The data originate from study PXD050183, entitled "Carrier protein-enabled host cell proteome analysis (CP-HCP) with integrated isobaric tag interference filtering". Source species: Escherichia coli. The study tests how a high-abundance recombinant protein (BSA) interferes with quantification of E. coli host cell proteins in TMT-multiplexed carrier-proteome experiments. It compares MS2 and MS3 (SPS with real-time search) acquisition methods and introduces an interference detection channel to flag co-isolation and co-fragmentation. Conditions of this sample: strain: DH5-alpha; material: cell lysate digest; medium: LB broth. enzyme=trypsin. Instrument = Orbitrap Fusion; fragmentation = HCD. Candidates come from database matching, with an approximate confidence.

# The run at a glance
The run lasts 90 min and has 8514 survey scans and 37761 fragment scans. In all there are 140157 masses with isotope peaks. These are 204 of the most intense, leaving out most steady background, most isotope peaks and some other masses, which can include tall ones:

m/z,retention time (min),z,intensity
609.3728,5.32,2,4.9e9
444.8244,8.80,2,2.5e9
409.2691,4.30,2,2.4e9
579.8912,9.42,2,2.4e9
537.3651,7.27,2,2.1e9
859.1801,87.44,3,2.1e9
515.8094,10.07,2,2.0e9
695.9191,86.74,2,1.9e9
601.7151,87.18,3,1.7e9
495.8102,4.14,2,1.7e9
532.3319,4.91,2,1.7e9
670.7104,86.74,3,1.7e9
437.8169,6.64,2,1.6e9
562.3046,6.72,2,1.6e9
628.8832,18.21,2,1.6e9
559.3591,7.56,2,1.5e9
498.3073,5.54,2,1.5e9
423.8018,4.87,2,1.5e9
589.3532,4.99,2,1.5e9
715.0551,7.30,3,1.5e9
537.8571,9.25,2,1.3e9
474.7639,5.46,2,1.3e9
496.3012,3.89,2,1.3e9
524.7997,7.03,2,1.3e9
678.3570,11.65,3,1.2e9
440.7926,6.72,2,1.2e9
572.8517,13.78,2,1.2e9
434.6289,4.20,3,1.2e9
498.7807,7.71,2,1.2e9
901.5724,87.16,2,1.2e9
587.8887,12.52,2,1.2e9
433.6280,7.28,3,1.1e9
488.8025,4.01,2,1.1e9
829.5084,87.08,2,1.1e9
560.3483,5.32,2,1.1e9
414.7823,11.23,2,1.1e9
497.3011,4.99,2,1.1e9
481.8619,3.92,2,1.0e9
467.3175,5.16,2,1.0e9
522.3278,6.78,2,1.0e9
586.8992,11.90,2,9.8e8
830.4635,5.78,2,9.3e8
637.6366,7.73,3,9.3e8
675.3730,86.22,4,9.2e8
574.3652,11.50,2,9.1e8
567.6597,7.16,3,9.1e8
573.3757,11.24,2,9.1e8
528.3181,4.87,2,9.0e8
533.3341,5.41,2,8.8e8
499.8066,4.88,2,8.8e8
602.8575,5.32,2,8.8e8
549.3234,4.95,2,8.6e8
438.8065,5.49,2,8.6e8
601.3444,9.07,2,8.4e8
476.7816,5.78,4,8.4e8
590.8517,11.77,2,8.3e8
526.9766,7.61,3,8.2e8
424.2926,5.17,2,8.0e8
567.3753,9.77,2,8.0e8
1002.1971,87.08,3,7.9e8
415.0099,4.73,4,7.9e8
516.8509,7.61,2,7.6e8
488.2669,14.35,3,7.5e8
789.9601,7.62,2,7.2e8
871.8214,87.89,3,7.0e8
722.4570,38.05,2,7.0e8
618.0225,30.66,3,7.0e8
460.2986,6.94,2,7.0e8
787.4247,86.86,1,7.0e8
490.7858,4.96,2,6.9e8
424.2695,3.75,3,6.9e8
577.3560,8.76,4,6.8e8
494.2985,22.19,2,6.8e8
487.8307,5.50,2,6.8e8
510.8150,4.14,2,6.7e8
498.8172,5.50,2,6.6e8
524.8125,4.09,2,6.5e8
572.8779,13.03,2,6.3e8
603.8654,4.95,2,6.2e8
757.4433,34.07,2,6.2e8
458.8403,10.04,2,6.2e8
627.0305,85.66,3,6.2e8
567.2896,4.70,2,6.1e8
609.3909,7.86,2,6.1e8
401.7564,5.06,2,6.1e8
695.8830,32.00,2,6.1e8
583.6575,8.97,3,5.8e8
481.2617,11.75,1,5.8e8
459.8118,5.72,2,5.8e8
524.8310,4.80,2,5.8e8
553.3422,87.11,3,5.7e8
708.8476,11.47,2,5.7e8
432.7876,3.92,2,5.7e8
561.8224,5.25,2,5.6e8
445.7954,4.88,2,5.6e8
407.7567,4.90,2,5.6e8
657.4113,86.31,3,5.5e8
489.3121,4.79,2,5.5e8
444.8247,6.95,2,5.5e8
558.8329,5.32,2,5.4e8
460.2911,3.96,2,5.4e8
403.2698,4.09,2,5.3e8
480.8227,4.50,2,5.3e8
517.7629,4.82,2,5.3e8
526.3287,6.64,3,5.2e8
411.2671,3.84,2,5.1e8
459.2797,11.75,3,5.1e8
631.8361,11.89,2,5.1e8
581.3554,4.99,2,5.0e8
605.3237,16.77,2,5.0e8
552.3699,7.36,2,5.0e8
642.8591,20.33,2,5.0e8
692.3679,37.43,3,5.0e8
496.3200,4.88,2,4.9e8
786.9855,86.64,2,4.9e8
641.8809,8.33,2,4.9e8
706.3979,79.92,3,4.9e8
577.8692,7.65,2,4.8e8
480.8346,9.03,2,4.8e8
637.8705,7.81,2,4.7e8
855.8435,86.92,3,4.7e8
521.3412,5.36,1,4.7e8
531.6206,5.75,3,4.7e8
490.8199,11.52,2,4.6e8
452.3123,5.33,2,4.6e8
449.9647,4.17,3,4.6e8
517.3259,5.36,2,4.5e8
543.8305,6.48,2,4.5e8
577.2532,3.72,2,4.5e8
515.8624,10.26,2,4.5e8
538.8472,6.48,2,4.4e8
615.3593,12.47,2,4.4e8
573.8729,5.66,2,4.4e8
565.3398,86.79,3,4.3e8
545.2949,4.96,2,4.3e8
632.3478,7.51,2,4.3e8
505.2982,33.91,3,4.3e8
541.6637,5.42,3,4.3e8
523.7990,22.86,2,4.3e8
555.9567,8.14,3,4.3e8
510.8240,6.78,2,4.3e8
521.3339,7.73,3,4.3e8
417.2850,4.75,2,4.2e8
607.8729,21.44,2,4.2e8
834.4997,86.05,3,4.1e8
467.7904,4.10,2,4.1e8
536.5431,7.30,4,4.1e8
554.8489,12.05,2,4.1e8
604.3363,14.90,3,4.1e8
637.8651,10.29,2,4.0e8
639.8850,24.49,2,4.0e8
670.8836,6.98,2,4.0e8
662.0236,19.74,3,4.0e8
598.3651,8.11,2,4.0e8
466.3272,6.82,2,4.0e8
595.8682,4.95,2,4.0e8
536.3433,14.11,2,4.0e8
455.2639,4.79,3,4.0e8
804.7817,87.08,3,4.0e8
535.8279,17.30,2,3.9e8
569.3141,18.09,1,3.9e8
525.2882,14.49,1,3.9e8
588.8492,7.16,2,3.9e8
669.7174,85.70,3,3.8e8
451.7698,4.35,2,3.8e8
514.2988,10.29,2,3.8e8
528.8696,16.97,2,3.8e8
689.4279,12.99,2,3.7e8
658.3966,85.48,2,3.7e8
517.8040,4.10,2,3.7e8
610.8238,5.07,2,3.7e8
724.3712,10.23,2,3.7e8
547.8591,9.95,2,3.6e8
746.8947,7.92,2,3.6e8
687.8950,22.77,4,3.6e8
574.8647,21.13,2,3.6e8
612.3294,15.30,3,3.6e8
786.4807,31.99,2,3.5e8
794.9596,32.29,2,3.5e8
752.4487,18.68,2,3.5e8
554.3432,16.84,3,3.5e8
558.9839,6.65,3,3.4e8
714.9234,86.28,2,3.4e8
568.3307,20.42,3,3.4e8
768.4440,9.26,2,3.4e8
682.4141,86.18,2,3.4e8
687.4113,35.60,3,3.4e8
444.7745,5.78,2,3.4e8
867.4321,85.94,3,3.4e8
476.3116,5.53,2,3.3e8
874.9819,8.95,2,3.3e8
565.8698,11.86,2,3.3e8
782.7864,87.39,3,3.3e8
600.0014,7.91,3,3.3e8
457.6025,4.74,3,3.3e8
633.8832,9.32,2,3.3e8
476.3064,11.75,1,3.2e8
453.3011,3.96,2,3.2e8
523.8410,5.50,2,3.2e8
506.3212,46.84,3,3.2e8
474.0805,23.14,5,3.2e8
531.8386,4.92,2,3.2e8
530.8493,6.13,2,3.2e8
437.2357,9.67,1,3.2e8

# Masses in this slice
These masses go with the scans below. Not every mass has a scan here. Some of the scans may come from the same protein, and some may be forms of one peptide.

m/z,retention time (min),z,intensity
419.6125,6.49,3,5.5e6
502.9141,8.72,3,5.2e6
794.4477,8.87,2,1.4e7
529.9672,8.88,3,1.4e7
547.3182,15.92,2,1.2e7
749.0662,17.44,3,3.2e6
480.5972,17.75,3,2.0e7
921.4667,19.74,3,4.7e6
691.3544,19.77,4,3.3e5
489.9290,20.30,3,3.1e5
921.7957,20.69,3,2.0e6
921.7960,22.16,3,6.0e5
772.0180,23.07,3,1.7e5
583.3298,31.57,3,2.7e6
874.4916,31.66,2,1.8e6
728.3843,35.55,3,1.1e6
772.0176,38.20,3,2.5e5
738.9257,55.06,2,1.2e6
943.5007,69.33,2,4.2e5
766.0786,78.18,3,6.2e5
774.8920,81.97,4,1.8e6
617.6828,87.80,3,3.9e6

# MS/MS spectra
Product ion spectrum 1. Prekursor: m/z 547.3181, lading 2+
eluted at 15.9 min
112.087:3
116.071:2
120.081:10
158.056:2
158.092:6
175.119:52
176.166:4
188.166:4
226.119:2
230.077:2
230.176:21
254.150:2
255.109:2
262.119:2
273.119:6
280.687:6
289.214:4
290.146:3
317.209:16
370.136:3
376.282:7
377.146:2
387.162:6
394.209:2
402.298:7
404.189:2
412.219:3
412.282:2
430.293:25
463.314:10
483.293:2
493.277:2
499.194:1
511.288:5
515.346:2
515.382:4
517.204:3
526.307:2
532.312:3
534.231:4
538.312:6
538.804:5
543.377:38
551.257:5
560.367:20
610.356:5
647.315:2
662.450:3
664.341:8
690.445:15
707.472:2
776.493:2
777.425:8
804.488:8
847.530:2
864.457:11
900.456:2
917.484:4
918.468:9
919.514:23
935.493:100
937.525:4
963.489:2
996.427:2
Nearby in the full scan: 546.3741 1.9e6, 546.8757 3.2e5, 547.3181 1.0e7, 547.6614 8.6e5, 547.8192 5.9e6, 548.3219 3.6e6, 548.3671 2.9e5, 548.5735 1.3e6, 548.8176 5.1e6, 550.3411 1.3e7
ID: (+229.16)-SILFNDR
Probability: 0.99
Labelled peaks: y1 at 175.119 | y2 at 290.146 | y3 at 404.189 | y4 at 551.257 | y5 at 664.341 | y6 at 777.425 | b4 at 690.445 | b5 at 804.488 | b6 at 919.514 | y1-NH3 at 158.092 | y2-NH3 at 273.119 | y3-NH3 at 387.162 | y4-NH3 at 534.231 | y5-NH3 at 647.315 | prec-H2O 2+ at 538.312 | prec-NH3 2+ at 538.804 | int ND at 230.077 | int FN at 262.119 | int FND at 377.146 | immonium R-NH3 at 112.087 | immonium F at 120.081

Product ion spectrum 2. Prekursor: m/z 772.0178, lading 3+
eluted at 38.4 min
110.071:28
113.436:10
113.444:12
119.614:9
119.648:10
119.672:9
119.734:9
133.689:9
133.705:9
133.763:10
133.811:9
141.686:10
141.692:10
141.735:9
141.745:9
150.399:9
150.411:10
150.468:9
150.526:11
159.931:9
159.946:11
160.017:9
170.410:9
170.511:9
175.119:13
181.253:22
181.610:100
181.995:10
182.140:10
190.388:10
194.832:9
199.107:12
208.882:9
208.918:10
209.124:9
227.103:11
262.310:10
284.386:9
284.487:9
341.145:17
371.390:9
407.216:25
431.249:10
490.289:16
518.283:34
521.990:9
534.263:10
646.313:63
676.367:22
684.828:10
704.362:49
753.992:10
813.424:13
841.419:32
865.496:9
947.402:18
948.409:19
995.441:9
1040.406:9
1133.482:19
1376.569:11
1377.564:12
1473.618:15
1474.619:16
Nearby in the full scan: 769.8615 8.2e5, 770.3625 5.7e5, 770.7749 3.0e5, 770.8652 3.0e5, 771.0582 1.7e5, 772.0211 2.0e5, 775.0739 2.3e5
ID: (+229.16)-SNSWHPENWGEDGPWMR
Probability: 0.99
Labelled peaks: y1 at 175.119 | y5 at 646.313 | y8 at 947.402 | y9 at 1133.482 | y11 at 1376.569 | y12 at 1473.618 | b2 at 431.249 | b3 at 518.283 | b4 at 704.362 | b5 at 841.419 | b7 2+ at 534.263 | a3 at 490.289 | a5 at 813.424 | int PEN at 341.145 | immonium H at 110.071 | y8 iso1 at 948.409 | y11 iso1 at 1377.564 | y12 iso1 at 1474.619

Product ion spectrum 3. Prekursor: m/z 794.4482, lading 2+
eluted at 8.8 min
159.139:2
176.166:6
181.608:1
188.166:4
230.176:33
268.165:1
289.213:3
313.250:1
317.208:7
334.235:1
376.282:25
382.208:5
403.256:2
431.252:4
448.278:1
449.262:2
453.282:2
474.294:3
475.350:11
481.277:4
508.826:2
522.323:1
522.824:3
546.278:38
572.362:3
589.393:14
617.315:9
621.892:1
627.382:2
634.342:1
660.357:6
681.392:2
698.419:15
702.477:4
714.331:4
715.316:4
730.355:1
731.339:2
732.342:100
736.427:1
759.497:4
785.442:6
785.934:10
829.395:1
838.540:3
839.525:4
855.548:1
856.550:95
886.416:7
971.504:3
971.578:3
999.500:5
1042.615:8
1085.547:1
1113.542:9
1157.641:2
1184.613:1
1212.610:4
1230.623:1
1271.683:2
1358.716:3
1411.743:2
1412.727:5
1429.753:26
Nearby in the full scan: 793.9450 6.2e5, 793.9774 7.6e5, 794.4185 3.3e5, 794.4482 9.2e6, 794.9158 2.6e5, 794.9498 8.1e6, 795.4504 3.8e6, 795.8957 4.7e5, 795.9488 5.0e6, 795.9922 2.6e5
ID: (+229.16)-SNDADPGLNVK(+229.16)
Probability: 0.99
Labelled peaks: y1 at 376.282 | y2 at 475.350 | y3 at 589.393 | y4 at 702.477 | y5 at 759.497 | y6 at 856.550 | y7 at 971.578 | y8 at 1042.615 | y9 at 1157.641 | y10 at 1271.683 | b1 at 317.208 | b2 at 431.252 | b3 at 546.278 | b4 at 617.315 | b5 at 732.342 | b6 at 829.395 | b7 at 886.416 | b8 at 999.500 | b9 at 1113.542 | b10 at 1212.610 | y3-NH3 at 572.362 | y6-NH3 at 839.525 | b5-H2O at 714.331 | b5-NH3 at 715.316 | a1 at 289.213 | a2 at 403.256 | a8 at 971.504 | a9 at 1085.547 | a10 at 1184.613 | prec-H2O 2+ at 785.442 | prec-NH3 2+ at 785.934 | int PGL at 268.165 | int PGLN at 382.208 | int PGLNV at 481.277

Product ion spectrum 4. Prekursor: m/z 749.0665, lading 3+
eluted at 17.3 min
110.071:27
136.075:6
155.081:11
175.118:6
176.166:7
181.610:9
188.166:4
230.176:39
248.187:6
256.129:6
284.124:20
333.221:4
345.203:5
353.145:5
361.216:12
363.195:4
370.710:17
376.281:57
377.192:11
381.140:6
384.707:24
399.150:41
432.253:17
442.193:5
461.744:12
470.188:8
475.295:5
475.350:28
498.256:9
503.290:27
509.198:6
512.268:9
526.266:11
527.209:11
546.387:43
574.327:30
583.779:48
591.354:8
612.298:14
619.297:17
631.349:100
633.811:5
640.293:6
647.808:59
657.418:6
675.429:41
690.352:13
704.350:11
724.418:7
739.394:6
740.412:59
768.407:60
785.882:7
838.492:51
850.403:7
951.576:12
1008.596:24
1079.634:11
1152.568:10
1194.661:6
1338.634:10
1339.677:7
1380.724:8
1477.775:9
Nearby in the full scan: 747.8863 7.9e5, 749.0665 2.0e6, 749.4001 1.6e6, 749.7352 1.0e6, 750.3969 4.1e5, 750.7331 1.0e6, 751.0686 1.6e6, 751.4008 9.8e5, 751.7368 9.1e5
ID: (+229.16)-MAAAGHPGEDAGLYEAVK(+229.16)
Probability: 0.99
Labelled peaks: y1 at 376.281 | y2 at 475.350 | y3 at 546.387 | y4 at 675.429 | y5 at 838.492 | y6 at 951.576 | y7 at 1008.596 | y8 at 1079.634 | y9 at 1194.661 | y11 at 1380.724 | y12 at 1477.775 | y12 2+ at 739.394 | b1 at 361.216 | b2 at 432.253 | b3 at 503.290 | b4 at 574.327 | b5 at 631.349 | b6 at 768.407 | b6 2+ at 384.707 | b8 2+ at 461.744 | b9 2+ at 526.266 | b10 2+ at 583.779 | b11 2+ at 619.297 | b12 2+ at 647.808 | b13 2+ at 704.350 | b14 2+ at 785.882 | b15 2+ at 850.403 | y4-H2O at 657.418 | a1 at 333.221 | a3 at 475.295 | a6 at 740.412 | int PG at 155.081 | int PGE at 284.124 | int PGED at 399.150 | int PGEDA at 470.188 | int PGEDAG at 527.209 | immonium H at 110.071 | immonium Y at 136.075

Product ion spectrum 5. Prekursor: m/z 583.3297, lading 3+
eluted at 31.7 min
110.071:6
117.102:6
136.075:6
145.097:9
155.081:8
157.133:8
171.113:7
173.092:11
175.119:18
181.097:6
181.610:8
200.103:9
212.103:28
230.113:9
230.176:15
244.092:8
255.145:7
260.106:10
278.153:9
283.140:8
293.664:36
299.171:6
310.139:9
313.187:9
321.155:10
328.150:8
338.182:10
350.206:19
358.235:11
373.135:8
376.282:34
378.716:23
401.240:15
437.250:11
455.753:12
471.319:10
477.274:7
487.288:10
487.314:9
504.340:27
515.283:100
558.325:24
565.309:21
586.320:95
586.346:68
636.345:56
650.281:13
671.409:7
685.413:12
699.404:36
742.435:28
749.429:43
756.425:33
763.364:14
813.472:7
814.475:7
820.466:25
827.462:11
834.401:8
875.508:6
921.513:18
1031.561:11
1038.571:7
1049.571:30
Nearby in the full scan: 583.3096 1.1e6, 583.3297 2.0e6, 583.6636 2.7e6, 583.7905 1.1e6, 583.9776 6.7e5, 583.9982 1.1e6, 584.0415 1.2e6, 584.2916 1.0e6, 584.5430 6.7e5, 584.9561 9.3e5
ID: (+229.16)-GNNALGATALAQVYR
Probability: 0.99
Labelled peaks: y1 at 175.119 | y2 at 338.182 | y3 at 437.250 | y4 at 565.309 | y5 at 636.345 | y6 at 749.429 | y7 at 820.466 | y8 at 921.513 | y10 at 1049.571 | b4 at 586.320 | b5 at 699.404 | b6 at 756.425 | b7 at 827.462 | y2-NH3 at 321.155 | y10-H2O at 1031.561 | int AT-CO at 145.097 | int AT-H2O at 155.081 | int LG at 171.113 | int AT at 173.092 | int AQ at 200.103 | int GAT-H2O at 212.103 | int GAT at 230.113 | int NAL at 299.171 | int LAQ at 313.187 | immonium Y at 136.075

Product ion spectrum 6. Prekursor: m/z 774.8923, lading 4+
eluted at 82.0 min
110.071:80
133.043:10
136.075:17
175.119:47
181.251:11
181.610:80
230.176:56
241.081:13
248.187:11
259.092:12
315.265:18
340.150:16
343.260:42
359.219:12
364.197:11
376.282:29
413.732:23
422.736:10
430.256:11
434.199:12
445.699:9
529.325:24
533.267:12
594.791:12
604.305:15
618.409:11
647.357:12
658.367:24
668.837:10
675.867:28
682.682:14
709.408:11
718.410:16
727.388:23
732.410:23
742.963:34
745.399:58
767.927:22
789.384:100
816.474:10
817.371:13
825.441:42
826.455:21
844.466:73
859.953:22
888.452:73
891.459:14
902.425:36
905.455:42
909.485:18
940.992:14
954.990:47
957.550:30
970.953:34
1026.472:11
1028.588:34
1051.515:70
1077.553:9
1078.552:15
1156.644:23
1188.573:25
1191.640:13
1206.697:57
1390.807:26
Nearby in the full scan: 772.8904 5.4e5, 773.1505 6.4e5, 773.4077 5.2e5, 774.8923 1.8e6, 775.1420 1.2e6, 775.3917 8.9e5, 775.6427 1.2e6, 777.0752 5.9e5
ID: (+229.16)-EAVESVLAQHGLADC(+57.02)VHYVGQAVSGDR
Probability: 0.99
Labelled peaks: y1 at 175.119 | y4 at 434.199 | y5 at 533.267 | y6 at 604.305 | y8 at 789.384 | y9 at 888.452 | y10 at 1051.515 | y11 at 1188.573 | y11 2+ at 594.791 | y15 2+ at 817.371 | y17 2+ at 902.425 | y18 2+ at 970.953 | b1 at 359.219 | b2 at 430.256 | b3 at 529.325 | b4 at 658.367 | b5 at 745.399 | b6 at 844.466 | b7 at 957.550 | b8 at 1028.588 | b9 at 1156.644 | b10 2+ at 647.357 | b11 2+ at 675.867 | b12 2+ at 732.410 | b13 2+ at 767.927 | b14 2+ at 825.441 | b15 2+ at 905.455 | b16 2+ at 954.990 | b17 3+ at 682.682 | y19-NH3 2+ at 1026.472 | b5-H2O at 727.388 | b6-H2O at 826.455 | a6 at 816.474 | immonium H at 110.071 | immonium C(cam) at 133.043 | immonium Y at 136.075

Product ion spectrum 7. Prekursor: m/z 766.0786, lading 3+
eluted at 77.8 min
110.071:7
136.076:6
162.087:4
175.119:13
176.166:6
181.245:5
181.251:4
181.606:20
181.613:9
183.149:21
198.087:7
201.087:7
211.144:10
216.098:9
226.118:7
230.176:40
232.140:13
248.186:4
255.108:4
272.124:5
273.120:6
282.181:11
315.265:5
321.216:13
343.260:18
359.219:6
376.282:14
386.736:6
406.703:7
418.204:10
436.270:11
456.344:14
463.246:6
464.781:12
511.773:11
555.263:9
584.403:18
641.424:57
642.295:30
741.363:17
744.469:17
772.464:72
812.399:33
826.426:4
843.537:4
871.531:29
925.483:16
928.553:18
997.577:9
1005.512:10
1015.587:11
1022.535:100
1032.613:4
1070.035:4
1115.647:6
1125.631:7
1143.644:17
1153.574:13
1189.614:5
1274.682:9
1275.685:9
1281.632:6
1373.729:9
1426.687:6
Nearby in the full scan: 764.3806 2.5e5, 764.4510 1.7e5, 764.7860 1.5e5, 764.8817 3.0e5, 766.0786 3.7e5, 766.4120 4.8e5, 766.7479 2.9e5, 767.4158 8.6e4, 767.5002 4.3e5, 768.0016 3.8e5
ID: (+229.16)-LLQGMVGSQMPIAVSHGEGR
Probability: 0.99
Labelled peaks: y1 at 175.119 | y2 at 232.140 | y4 at 418.204 | y5 at 555.263 | y6 at 642.295 | y7 at 741.363 | y8 at 812.399 | y8 2+ at 406.703 | y9 at 925.483 | y9 2+ at 463.246 | y10 at 1022.535 | y10 2+ at 511.773 | y11 at 1153.574 | y12 at 1281.632 | b1 at 343.260 | b2 at 456.344 | b3 at 584.403 | b4 at 641.424 | b5 at 772.464 | b6 at 871.531 | b7 at 928.553 | b8 at 1015.587 | b9 at 1143.644 | b10 at 1274.682 | y10-NH3 at 1005.512 | b8-H2O at 997.577 | b9-H2O at 1125.631 | a6 at 843.537 | a9 at 1115.647 | int PI-CO at 183.149 | int SQ-H2O at 198.087 | int PI at 211.144 | int SQ at 216.098 | int GSQ-H2O at 255.108 | int GSQ at 273.120 | int PIA at 282.181 | immonium H at 110.071 | b10 iso1 at 1275.685

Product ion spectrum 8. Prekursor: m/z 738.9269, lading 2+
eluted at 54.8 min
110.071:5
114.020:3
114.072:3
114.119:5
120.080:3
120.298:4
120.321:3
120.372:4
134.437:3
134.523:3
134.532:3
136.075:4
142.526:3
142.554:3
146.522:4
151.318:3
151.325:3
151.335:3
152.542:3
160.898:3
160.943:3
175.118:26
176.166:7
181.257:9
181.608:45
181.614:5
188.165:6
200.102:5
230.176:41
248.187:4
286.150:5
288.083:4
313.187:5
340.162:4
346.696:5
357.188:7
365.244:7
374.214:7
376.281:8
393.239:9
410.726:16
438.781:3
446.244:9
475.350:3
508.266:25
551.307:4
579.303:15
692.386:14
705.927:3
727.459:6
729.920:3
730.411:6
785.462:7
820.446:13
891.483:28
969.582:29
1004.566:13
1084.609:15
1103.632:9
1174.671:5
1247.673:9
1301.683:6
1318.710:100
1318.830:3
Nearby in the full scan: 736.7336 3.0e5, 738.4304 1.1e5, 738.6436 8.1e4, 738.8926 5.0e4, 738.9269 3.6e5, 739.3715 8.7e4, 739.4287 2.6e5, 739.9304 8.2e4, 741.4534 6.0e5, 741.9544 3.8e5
ID: (+229.16)-YDAIQALVAQR
Probability: 0.99
Labelled peaks: y1 at 175.118 | y3 at 374.214 | y7 at 785.462 | y9 at 969.582 | y10 at 1084.609 | b1 at 393.239 | b2 at 508.266 | b3 at 579.303 | b4 at 692.386 | b5 at 820.446 | b6 at 891.483 | b7 at 1004.566 | b8 at 1103.632 | b9 at 1174.671 | y2-NH3 at 286.150 | y3-NH3 at 357.188 | a1 at 365.244 | a3 at 551.307 | prec-H2O 2+ at 729.920 | prec-NH3 2+ at 730.411 | int QA at 200.102 | int AIQ at 313.187 | immonium Y at 136.075

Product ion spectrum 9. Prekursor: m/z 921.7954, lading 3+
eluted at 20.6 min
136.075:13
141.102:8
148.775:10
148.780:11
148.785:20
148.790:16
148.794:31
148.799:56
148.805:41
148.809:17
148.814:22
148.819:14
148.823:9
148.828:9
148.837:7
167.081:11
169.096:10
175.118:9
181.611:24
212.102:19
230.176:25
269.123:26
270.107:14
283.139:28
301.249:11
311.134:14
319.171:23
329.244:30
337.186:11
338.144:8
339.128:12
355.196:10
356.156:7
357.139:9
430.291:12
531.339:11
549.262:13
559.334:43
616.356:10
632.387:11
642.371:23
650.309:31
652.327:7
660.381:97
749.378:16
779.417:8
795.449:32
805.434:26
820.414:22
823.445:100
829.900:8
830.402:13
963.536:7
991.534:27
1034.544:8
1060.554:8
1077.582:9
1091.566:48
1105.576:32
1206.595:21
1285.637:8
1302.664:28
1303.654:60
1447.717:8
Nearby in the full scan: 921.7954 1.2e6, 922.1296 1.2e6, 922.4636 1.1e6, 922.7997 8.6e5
ID: (+229.16)-VTETYPANPNGSPN(+0.98)GITAVTTESGR
Probability: 0.99
Labelled peaks: y1 at 175.118 | y3 at 319.171 | y5 at 549.262 | y6 at 650.309 | y7 at 749.378 | y8 at 820.414 | y10 at 1034.544 | y11 at 1091.566 | y12 at 1206.595 | y13 at 1303.654 | y13 2+ at 652.327 | y15 at 1447.717 | y17 2+ at 829.900 | b1 at 329.244 | b2 at 430.291 | b3 at 559.334 | b4 at 660.381 | b5 at 823.445 | b7 at 991.534 | b8 at 1105.576 | y13-H2O at 1285.637 | b4-H2O at 642.371 | b5-H2O at 805.434 | a1 at 301.249 | a3 at 531.339 | a5 at 795.449 | a7 at 963.536 | a8 at 1077.582 | int PA-CO at 141.102 | int PA at 169.096 | int NP at 212.102 | int PNG at 269.123 | int PN(+0.98)G at 270.107 | int PAN at 283.139 | int PNGS at 356.156 | int GSPN(+0.98) at 357.139 | immonium Y at 136.075 | y17 2+ iso1 at 830.402

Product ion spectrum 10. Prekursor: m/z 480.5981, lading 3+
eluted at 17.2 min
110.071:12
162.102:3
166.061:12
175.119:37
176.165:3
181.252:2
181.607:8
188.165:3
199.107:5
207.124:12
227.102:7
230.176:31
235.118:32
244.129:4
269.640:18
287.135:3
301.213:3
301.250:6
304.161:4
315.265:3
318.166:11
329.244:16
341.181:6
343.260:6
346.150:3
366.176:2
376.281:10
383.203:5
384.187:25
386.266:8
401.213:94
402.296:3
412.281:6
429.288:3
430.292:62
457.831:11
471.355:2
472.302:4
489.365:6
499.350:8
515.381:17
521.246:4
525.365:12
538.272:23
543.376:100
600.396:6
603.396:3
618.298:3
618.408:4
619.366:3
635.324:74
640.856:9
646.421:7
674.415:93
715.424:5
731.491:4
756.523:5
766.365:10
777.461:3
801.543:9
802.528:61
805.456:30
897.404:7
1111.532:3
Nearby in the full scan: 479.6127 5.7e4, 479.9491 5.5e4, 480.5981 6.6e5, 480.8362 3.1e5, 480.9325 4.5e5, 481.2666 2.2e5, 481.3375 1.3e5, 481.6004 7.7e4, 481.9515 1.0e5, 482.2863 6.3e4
ID: (+229.16)-VTIMMPHPER
Probability: 0.99
Labelled peaks: y1 at 175.119 | y2 at 304.161 | y3 at 401.213 | y4 at 538.272 | y4 2+ at 269.640 | y5 at 635.324 | y5 2+ at 318.166 | y6 at 766.365 | y7 at 897.404 | y9 at 1111.532 | b4 at 674.415 | b5 at 805.456 | y2-NH3 at 287.135 | y3-H2O at 383.203 | y3-NH3 at 384.187 | y4-NH3 at 521.246 | y5-NH3 at 618.298 | int PE-CO at 199.107 | int PH-CO at 207.124 | int PE at 227.102 | int PH at 235.118 | immonium H at 110.071

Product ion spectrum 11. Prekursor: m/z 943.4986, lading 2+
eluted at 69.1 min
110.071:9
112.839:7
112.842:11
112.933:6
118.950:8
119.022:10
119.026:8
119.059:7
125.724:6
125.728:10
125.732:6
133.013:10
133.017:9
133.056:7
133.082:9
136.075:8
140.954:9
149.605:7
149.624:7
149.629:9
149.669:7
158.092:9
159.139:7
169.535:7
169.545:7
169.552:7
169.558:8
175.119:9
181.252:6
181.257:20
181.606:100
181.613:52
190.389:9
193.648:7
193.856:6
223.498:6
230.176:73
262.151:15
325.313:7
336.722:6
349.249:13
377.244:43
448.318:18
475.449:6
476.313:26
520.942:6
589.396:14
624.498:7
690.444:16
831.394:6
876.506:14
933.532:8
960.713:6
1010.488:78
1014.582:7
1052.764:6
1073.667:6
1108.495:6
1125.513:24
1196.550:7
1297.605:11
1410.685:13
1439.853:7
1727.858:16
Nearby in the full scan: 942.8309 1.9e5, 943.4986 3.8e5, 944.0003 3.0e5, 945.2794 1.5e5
ID: (+229.16)-FVITAN(+0.98)GQTVFSESR
Probability: 0.99
Labelled peaks: y1 at 175.119 | y2 at 262.151 | y9 at 1010.488 | y10 at 1125.513 | y11 at 1196.550 | y12 at 1297.605 | y13 at 1410.685 | b1 at 377.244 | b2 at 476.313 | b3 at 589.396 | b4 at 690.444 | b6 at 876.506 | b7 at 933.532 | y1-NH3 at 158.092 | y10-NH3 at 1108.495 | a1 at 349.249 | a2 at 448.318

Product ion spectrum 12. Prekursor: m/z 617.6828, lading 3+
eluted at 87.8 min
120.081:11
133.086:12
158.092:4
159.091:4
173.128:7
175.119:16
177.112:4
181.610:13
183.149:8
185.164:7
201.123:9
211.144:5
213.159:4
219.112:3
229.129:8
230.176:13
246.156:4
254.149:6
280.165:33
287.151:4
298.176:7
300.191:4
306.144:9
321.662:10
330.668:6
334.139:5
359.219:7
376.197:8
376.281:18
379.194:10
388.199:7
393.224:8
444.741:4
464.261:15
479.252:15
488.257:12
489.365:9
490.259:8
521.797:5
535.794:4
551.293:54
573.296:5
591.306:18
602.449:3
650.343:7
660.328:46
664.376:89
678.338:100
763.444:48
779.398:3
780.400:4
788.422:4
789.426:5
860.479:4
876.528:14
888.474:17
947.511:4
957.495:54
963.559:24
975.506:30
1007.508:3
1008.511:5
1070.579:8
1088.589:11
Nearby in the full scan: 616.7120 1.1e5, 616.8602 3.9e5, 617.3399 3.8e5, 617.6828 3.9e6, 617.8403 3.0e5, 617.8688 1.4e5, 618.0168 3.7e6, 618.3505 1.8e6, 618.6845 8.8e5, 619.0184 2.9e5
ID: (+229.16)-EMTSPLSLVISAFAR
Probability: 0.99
Labelled peaks: y1 at 175.119 | y2 at 246.156 | y3 at 393.224 | y4 at 464.261 | y5 at 551.293 | y6 at 664.376 | y7 at 763.444 | y8 at 876.528 | y9 at 963.559 | b3 at 591.306 | b4 at 678.338 | b6 at 888.474 | b7 at 975.506 | b8 at 1088.589 | y1-NH3 at 158.092 | y2-NH3 at 229.129 | y3-NH3 at 376.197 | b4-H2O at 660.328 | b7-H2O at 957.495 | b8-H2O at 1070.579 | a6 at 860.479 | a7 at 947.511 | int LS-CO at 173.128 | int PL-CO at 183.149 | int LV-CO at 185.164 | int LS at 201.123 | int PL at 211.144 | int LV at 213.159 | int AF at 219.112 | int SPL-H2O at 280.165 | int SPL at 298.176 | int SLV at 300.191 | int SAF at 306.144 | immonium F at 120.081

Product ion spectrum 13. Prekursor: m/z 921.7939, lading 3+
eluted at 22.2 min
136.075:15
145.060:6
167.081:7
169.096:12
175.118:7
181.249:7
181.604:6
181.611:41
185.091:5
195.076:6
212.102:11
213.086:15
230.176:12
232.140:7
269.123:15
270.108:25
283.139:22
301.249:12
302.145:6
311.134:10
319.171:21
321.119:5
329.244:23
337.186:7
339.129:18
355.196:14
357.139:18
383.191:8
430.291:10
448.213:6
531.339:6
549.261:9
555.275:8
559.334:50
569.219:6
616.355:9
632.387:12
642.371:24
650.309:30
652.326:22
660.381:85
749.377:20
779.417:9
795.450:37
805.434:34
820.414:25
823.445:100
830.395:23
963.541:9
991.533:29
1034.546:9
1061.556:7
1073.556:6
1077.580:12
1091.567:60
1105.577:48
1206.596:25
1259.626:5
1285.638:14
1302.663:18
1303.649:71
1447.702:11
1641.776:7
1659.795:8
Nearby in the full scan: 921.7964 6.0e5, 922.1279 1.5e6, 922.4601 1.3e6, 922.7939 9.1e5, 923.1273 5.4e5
The same precursor as scan 9, but 2 min later. Shared peaks include scan 9's y7, y8, y10, y11, y12, y13, y13 2+ and y15.
ID: (+229.16)-VTETYPANPNGSPN(+0.98)GITAVTTESGR
Probability: 0.99
Labelled peaks: y1 at 175.118 | y2 at 232.140 | y3 at 319.171 | y4 at 448.213 | y5 at 549.261 | y6 at 650.309 | y7 at 749.377 | y8 at 820.414 | y10 at 1034.546 | y11 at 1091.567 | y12 at 1206.596 | y13 at 1303.649 | y13 2+ at 652.326 | y15 at 1447.702 | b1 at 329.244 | b2 at 430.291 | b3 at 559.334 | b4 at 660.381 | b5 at 823.445 | b7 at 991.533 | b8 at 1105.577 | y3-NH3 at 302.145 | y11-H2O at 1073.556 | y13-H2O at 1285.638 | y17-NH3 at 1641.776 | b4-H2O at 642.371 | b5-H2O at 805.434 | a3 at 531.339 | a5 at 795.450 | a8 at 1077.580 | int GS at 145.060 | int SP-H2O at 167.081 | int PA at 169.096 | int SP at 185.091 | int NP at 212.102 | int PN(+0.98) at 213.086 | int PNG at 269.123 | int PN(+0.98)G at 270.108 | int PAN at 283.139 | int GSPN(+0.98) at 357.139 | int PN(+0.98)GI at 383.191 | int PN(+0.98)GITA at 555.275 | immonium Y at 136.075

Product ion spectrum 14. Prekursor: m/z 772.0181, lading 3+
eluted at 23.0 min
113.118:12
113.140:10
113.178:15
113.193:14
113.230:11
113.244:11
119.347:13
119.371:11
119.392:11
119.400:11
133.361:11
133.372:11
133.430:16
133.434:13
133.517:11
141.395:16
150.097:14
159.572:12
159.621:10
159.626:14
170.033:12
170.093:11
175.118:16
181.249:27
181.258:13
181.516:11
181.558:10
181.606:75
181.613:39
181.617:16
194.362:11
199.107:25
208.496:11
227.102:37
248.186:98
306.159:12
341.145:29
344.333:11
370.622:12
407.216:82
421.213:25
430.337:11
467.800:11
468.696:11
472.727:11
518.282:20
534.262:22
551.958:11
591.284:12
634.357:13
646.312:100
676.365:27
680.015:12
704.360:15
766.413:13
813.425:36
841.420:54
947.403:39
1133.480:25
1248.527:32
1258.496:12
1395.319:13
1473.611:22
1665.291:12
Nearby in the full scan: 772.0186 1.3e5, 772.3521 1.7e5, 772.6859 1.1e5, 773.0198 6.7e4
The same precursor as scan 2, but 15 min earlier. Recurring here: that scan's b4, b5, b7 2+, y1, y5, y8, y9 and y12.
ID: (+229.16)-SNSWHPENWGEDGPWMR
Probability: 0.99
Labelled peaks: y1 at 175.118 | y2 at 306.159 | y5 at 646.312 | y8 at 947.403 | y9 at 1133.480 | y12 at 1473.611 | b3 at 518.282 | b4 at 704.360 | b5 at 841.420 | b5 2+ at 421.213 | b7 2+ at 534.262 | b8 2+ at 591.284 | a4 at 676.365 | a5 at 813.425 | int PEN at 341.145

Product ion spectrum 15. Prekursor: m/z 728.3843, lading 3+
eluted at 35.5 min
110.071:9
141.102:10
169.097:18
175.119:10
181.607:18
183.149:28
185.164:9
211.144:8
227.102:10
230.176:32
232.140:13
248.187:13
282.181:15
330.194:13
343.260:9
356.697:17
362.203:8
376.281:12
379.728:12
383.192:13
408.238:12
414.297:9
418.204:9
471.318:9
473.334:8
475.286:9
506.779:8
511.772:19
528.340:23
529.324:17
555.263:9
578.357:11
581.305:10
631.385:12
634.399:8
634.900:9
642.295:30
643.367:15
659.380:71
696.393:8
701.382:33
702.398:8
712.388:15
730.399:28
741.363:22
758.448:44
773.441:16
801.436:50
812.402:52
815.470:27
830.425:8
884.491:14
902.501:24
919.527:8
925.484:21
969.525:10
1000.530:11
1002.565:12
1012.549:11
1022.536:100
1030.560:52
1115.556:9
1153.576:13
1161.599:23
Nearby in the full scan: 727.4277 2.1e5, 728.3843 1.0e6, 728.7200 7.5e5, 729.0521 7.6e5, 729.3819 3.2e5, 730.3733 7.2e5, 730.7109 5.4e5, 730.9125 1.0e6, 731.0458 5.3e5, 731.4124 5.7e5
Relative to scan 7, the neutral mass is about 113.08 Da lighter. The peaks in common include scan 7's y5, y6, y7, y8, y9, y10, y10 2+ and y11. Moved by the same mass: scan 7's b3 to 471.318 (b2 here), b4 to 528.340 (b3 here), b5 to 659.380 (b4 here), b6 to 758.448 (b5 here), b7 to 815.470 (b6 here).
ID: (+229.16)-LQGMVGSQMPIAVSHGEGR
Probability: 0.99
Labelled peaks: y1 at 175.119 | y2 at 232.140 | y4 at 418.204 | y5 at 555.263 | y6 at 642.295 | y7 at 741.363 | y8 at 812.402 | y9 at 925.484 | y10 at 1022.536 | y10 2+ at 511.772 | y11 at 1153.576 | b1 at 343.260 | b2 at 471.318 | b3 at 528.340 | b4 at 659.380 | b5 at 758.448 | b6 at 815.470 | b7 at 902.501 | b8 at 1030.560 | b9 at 1161.599 | b7-H2O at 884.491 | b8-H2O at 1012.549 | a8 at 1002.565 | int PI-CO at 183.149 | int PI at 211.144 | int PIA at 282.181 | immonium H at 110.071

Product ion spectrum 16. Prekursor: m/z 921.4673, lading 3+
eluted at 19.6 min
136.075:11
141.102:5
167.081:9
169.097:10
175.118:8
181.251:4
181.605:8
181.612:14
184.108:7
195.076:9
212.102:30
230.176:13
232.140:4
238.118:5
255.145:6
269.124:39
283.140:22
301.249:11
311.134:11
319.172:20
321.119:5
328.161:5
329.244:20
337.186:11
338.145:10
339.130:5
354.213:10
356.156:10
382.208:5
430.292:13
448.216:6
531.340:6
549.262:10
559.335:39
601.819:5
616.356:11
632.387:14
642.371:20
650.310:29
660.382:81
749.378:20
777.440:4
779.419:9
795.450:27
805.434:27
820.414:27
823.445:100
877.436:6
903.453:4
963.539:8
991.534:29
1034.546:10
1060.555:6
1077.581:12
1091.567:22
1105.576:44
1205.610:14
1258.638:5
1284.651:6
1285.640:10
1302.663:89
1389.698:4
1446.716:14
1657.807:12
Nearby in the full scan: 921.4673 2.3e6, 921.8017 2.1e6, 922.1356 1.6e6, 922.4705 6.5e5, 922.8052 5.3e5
Compared with scan 13, the neutral mass is about 0.98 Da lighter. The peaks in common include scan 13's y3, y4, y5, y6, y7, y8, y10 and y11. Shifted by that mass: that scan's y12 to 1205.610, y13 to 1302.663, y15 to 1446.716.
ID: (+229.16)-VTETYPANPNGSPNGITAVTTESGR
Probability: 0.99
Labelled peaks: y1 at 175.118 | y2 at 232.140 | y3 at 319.172 | y4 at 448.216 | y5 at 549.262 | y6 at 650.310 | y7 at 749.378 | y8 at 820.414 | y10 at 1034.546 | y11 at 1091.567 | y12 at 1205.610 | y13 at 1302.663 | y14 at 1389.698 | y15 at 1446.716 | y17 at 1657.807 | b4 at 660.382 | b5 at 823.445 | b7 at 991.534 | b8 at 1105.576 | y9-H2O at 903.453 | y13-H2O at 1284.651 | y13-NH3 at 1285.640 | b4-H2O at 642.371 | b5-H2O at 805.434 | a7 at 963.539 | a8 at 1077.581 | int PA-CO at 141.102 | int PA at 169.097 | int NP-CO at 184.108 | int NP at 212.102 | int PNG at 269.124 | int PAN at 283.140 | int PNGS at 356.156 | int PNGI at 382.208 | immonium Y at 136.075

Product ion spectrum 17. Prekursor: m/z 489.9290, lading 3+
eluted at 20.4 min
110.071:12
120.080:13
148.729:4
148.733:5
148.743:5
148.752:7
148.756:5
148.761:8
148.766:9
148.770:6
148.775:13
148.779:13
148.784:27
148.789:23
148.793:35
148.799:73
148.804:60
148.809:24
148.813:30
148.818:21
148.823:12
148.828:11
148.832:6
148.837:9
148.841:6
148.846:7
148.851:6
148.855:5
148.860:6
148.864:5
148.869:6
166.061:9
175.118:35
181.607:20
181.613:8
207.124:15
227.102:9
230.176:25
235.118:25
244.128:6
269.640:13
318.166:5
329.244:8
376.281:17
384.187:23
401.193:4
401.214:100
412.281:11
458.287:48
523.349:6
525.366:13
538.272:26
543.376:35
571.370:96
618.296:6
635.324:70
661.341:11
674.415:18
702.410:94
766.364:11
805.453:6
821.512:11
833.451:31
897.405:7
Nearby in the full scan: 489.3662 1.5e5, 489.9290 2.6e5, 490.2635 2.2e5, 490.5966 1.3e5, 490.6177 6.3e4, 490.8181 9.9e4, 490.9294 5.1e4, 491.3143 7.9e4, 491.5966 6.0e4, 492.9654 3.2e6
Relative to scan 10, this peptide measures about 27.99 Da heavier. Shared peaks include scan 10's y1, y3, y4, y4 2+, y5, y5 2+, y6 and y7. Moved by the same mass: that scan's b4 to 702.410, b5 to 833.451.
ID: (+229.16)-VT(+27.99)IMMPHPER
Probability: 0.90
Labelled peaks: y1 at 175.118 | y3 at 401.214 | y4 at 538.272 | y4 2+ at 269.640 | y5 at 635.324 | y5 2+ at 318.166 | y6 at 766.364 | y7 at 897.405 | b4 at 702.410 | b5 at 833.451 | y3-NH3 at 384.187 | y5-NH3 at 618.296 | a5 at 805.453 | int PH-CO at 207.124 | int PE at 227.102 | int PH at 235.118 | immonium H at 110.071

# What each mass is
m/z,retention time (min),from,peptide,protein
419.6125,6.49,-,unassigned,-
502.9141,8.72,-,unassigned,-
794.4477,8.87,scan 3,(+229.16)-SNDADPGLNVK(+229.16),purL
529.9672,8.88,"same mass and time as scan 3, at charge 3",(+229.16)-SNDADPGLNVK(+229.16),purL
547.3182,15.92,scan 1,(+229.16)-SILFNDR,purL
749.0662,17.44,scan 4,(+229.16)-MAAAGHPGEDAGLYEAVK(+229.16),purL
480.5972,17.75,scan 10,(+229.16)-VTIMMPHPER,purL
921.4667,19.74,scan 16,(+229.16)-VTETYPANPNGSPNGITAVTTESGR,purL
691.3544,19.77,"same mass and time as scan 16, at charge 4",(+229.16)-VTETYPANPNGSPNGITAVTTESGR,purL
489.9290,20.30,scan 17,(+229.16)-VT(+27.99)IMMPHPER,purL
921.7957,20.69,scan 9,(+229.16)-VTETYPANPNGSPN(+0.98)GITAVTTESGR,purL
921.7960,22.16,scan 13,(+229.16)-VTETYPANPNGSPN(+0.98)GITAVTTESGR,purL
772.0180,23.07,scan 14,(+229.16)-SNSWHPENWGEDGPWMR,purL
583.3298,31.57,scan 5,(+229.16)-GNNALGATALAQVYR,purL
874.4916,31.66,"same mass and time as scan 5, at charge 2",(+229.16)-GNNALGATALAQVYR,purL
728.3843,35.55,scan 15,(+229.16)-LQGMVGSQMPIAVSHGEGR,purL
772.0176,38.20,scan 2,(+229.16)-SNSWHPENWGEDGPWMR,purL
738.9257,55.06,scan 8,(+229.16)-YDAIQALVAQR,purL
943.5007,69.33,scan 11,(+229.16)-FVITAN(+0.98)GQTVFSESR,purL
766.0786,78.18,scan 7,(+229.16)-LLQGMVGSQMPIAVSHGEGR,purL
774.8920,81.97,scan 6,(+229.16)-EAVESVLAQHGLADC(+57.02)VHYVGQAVSGDR,purL
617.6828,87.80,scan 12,(+229.16)-EMTSPLSLVISAFAR,purL

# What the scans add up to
- Scans 1, 2, 3, 4, 5, 6, 7, 8, 9, 10, 11, 12, 13, 14, 15, 16 and 17: 13 peptides of Phosphoribosylformylglycinamidine synthase (purL, Q8XA46). These scans cover residues 741-758, 793-807, 834-848, 867-877, 937-978, 1010-1020, 1109-1115, 1181-1200, 1229-1263 and 1269-1285 of its 1295 residues.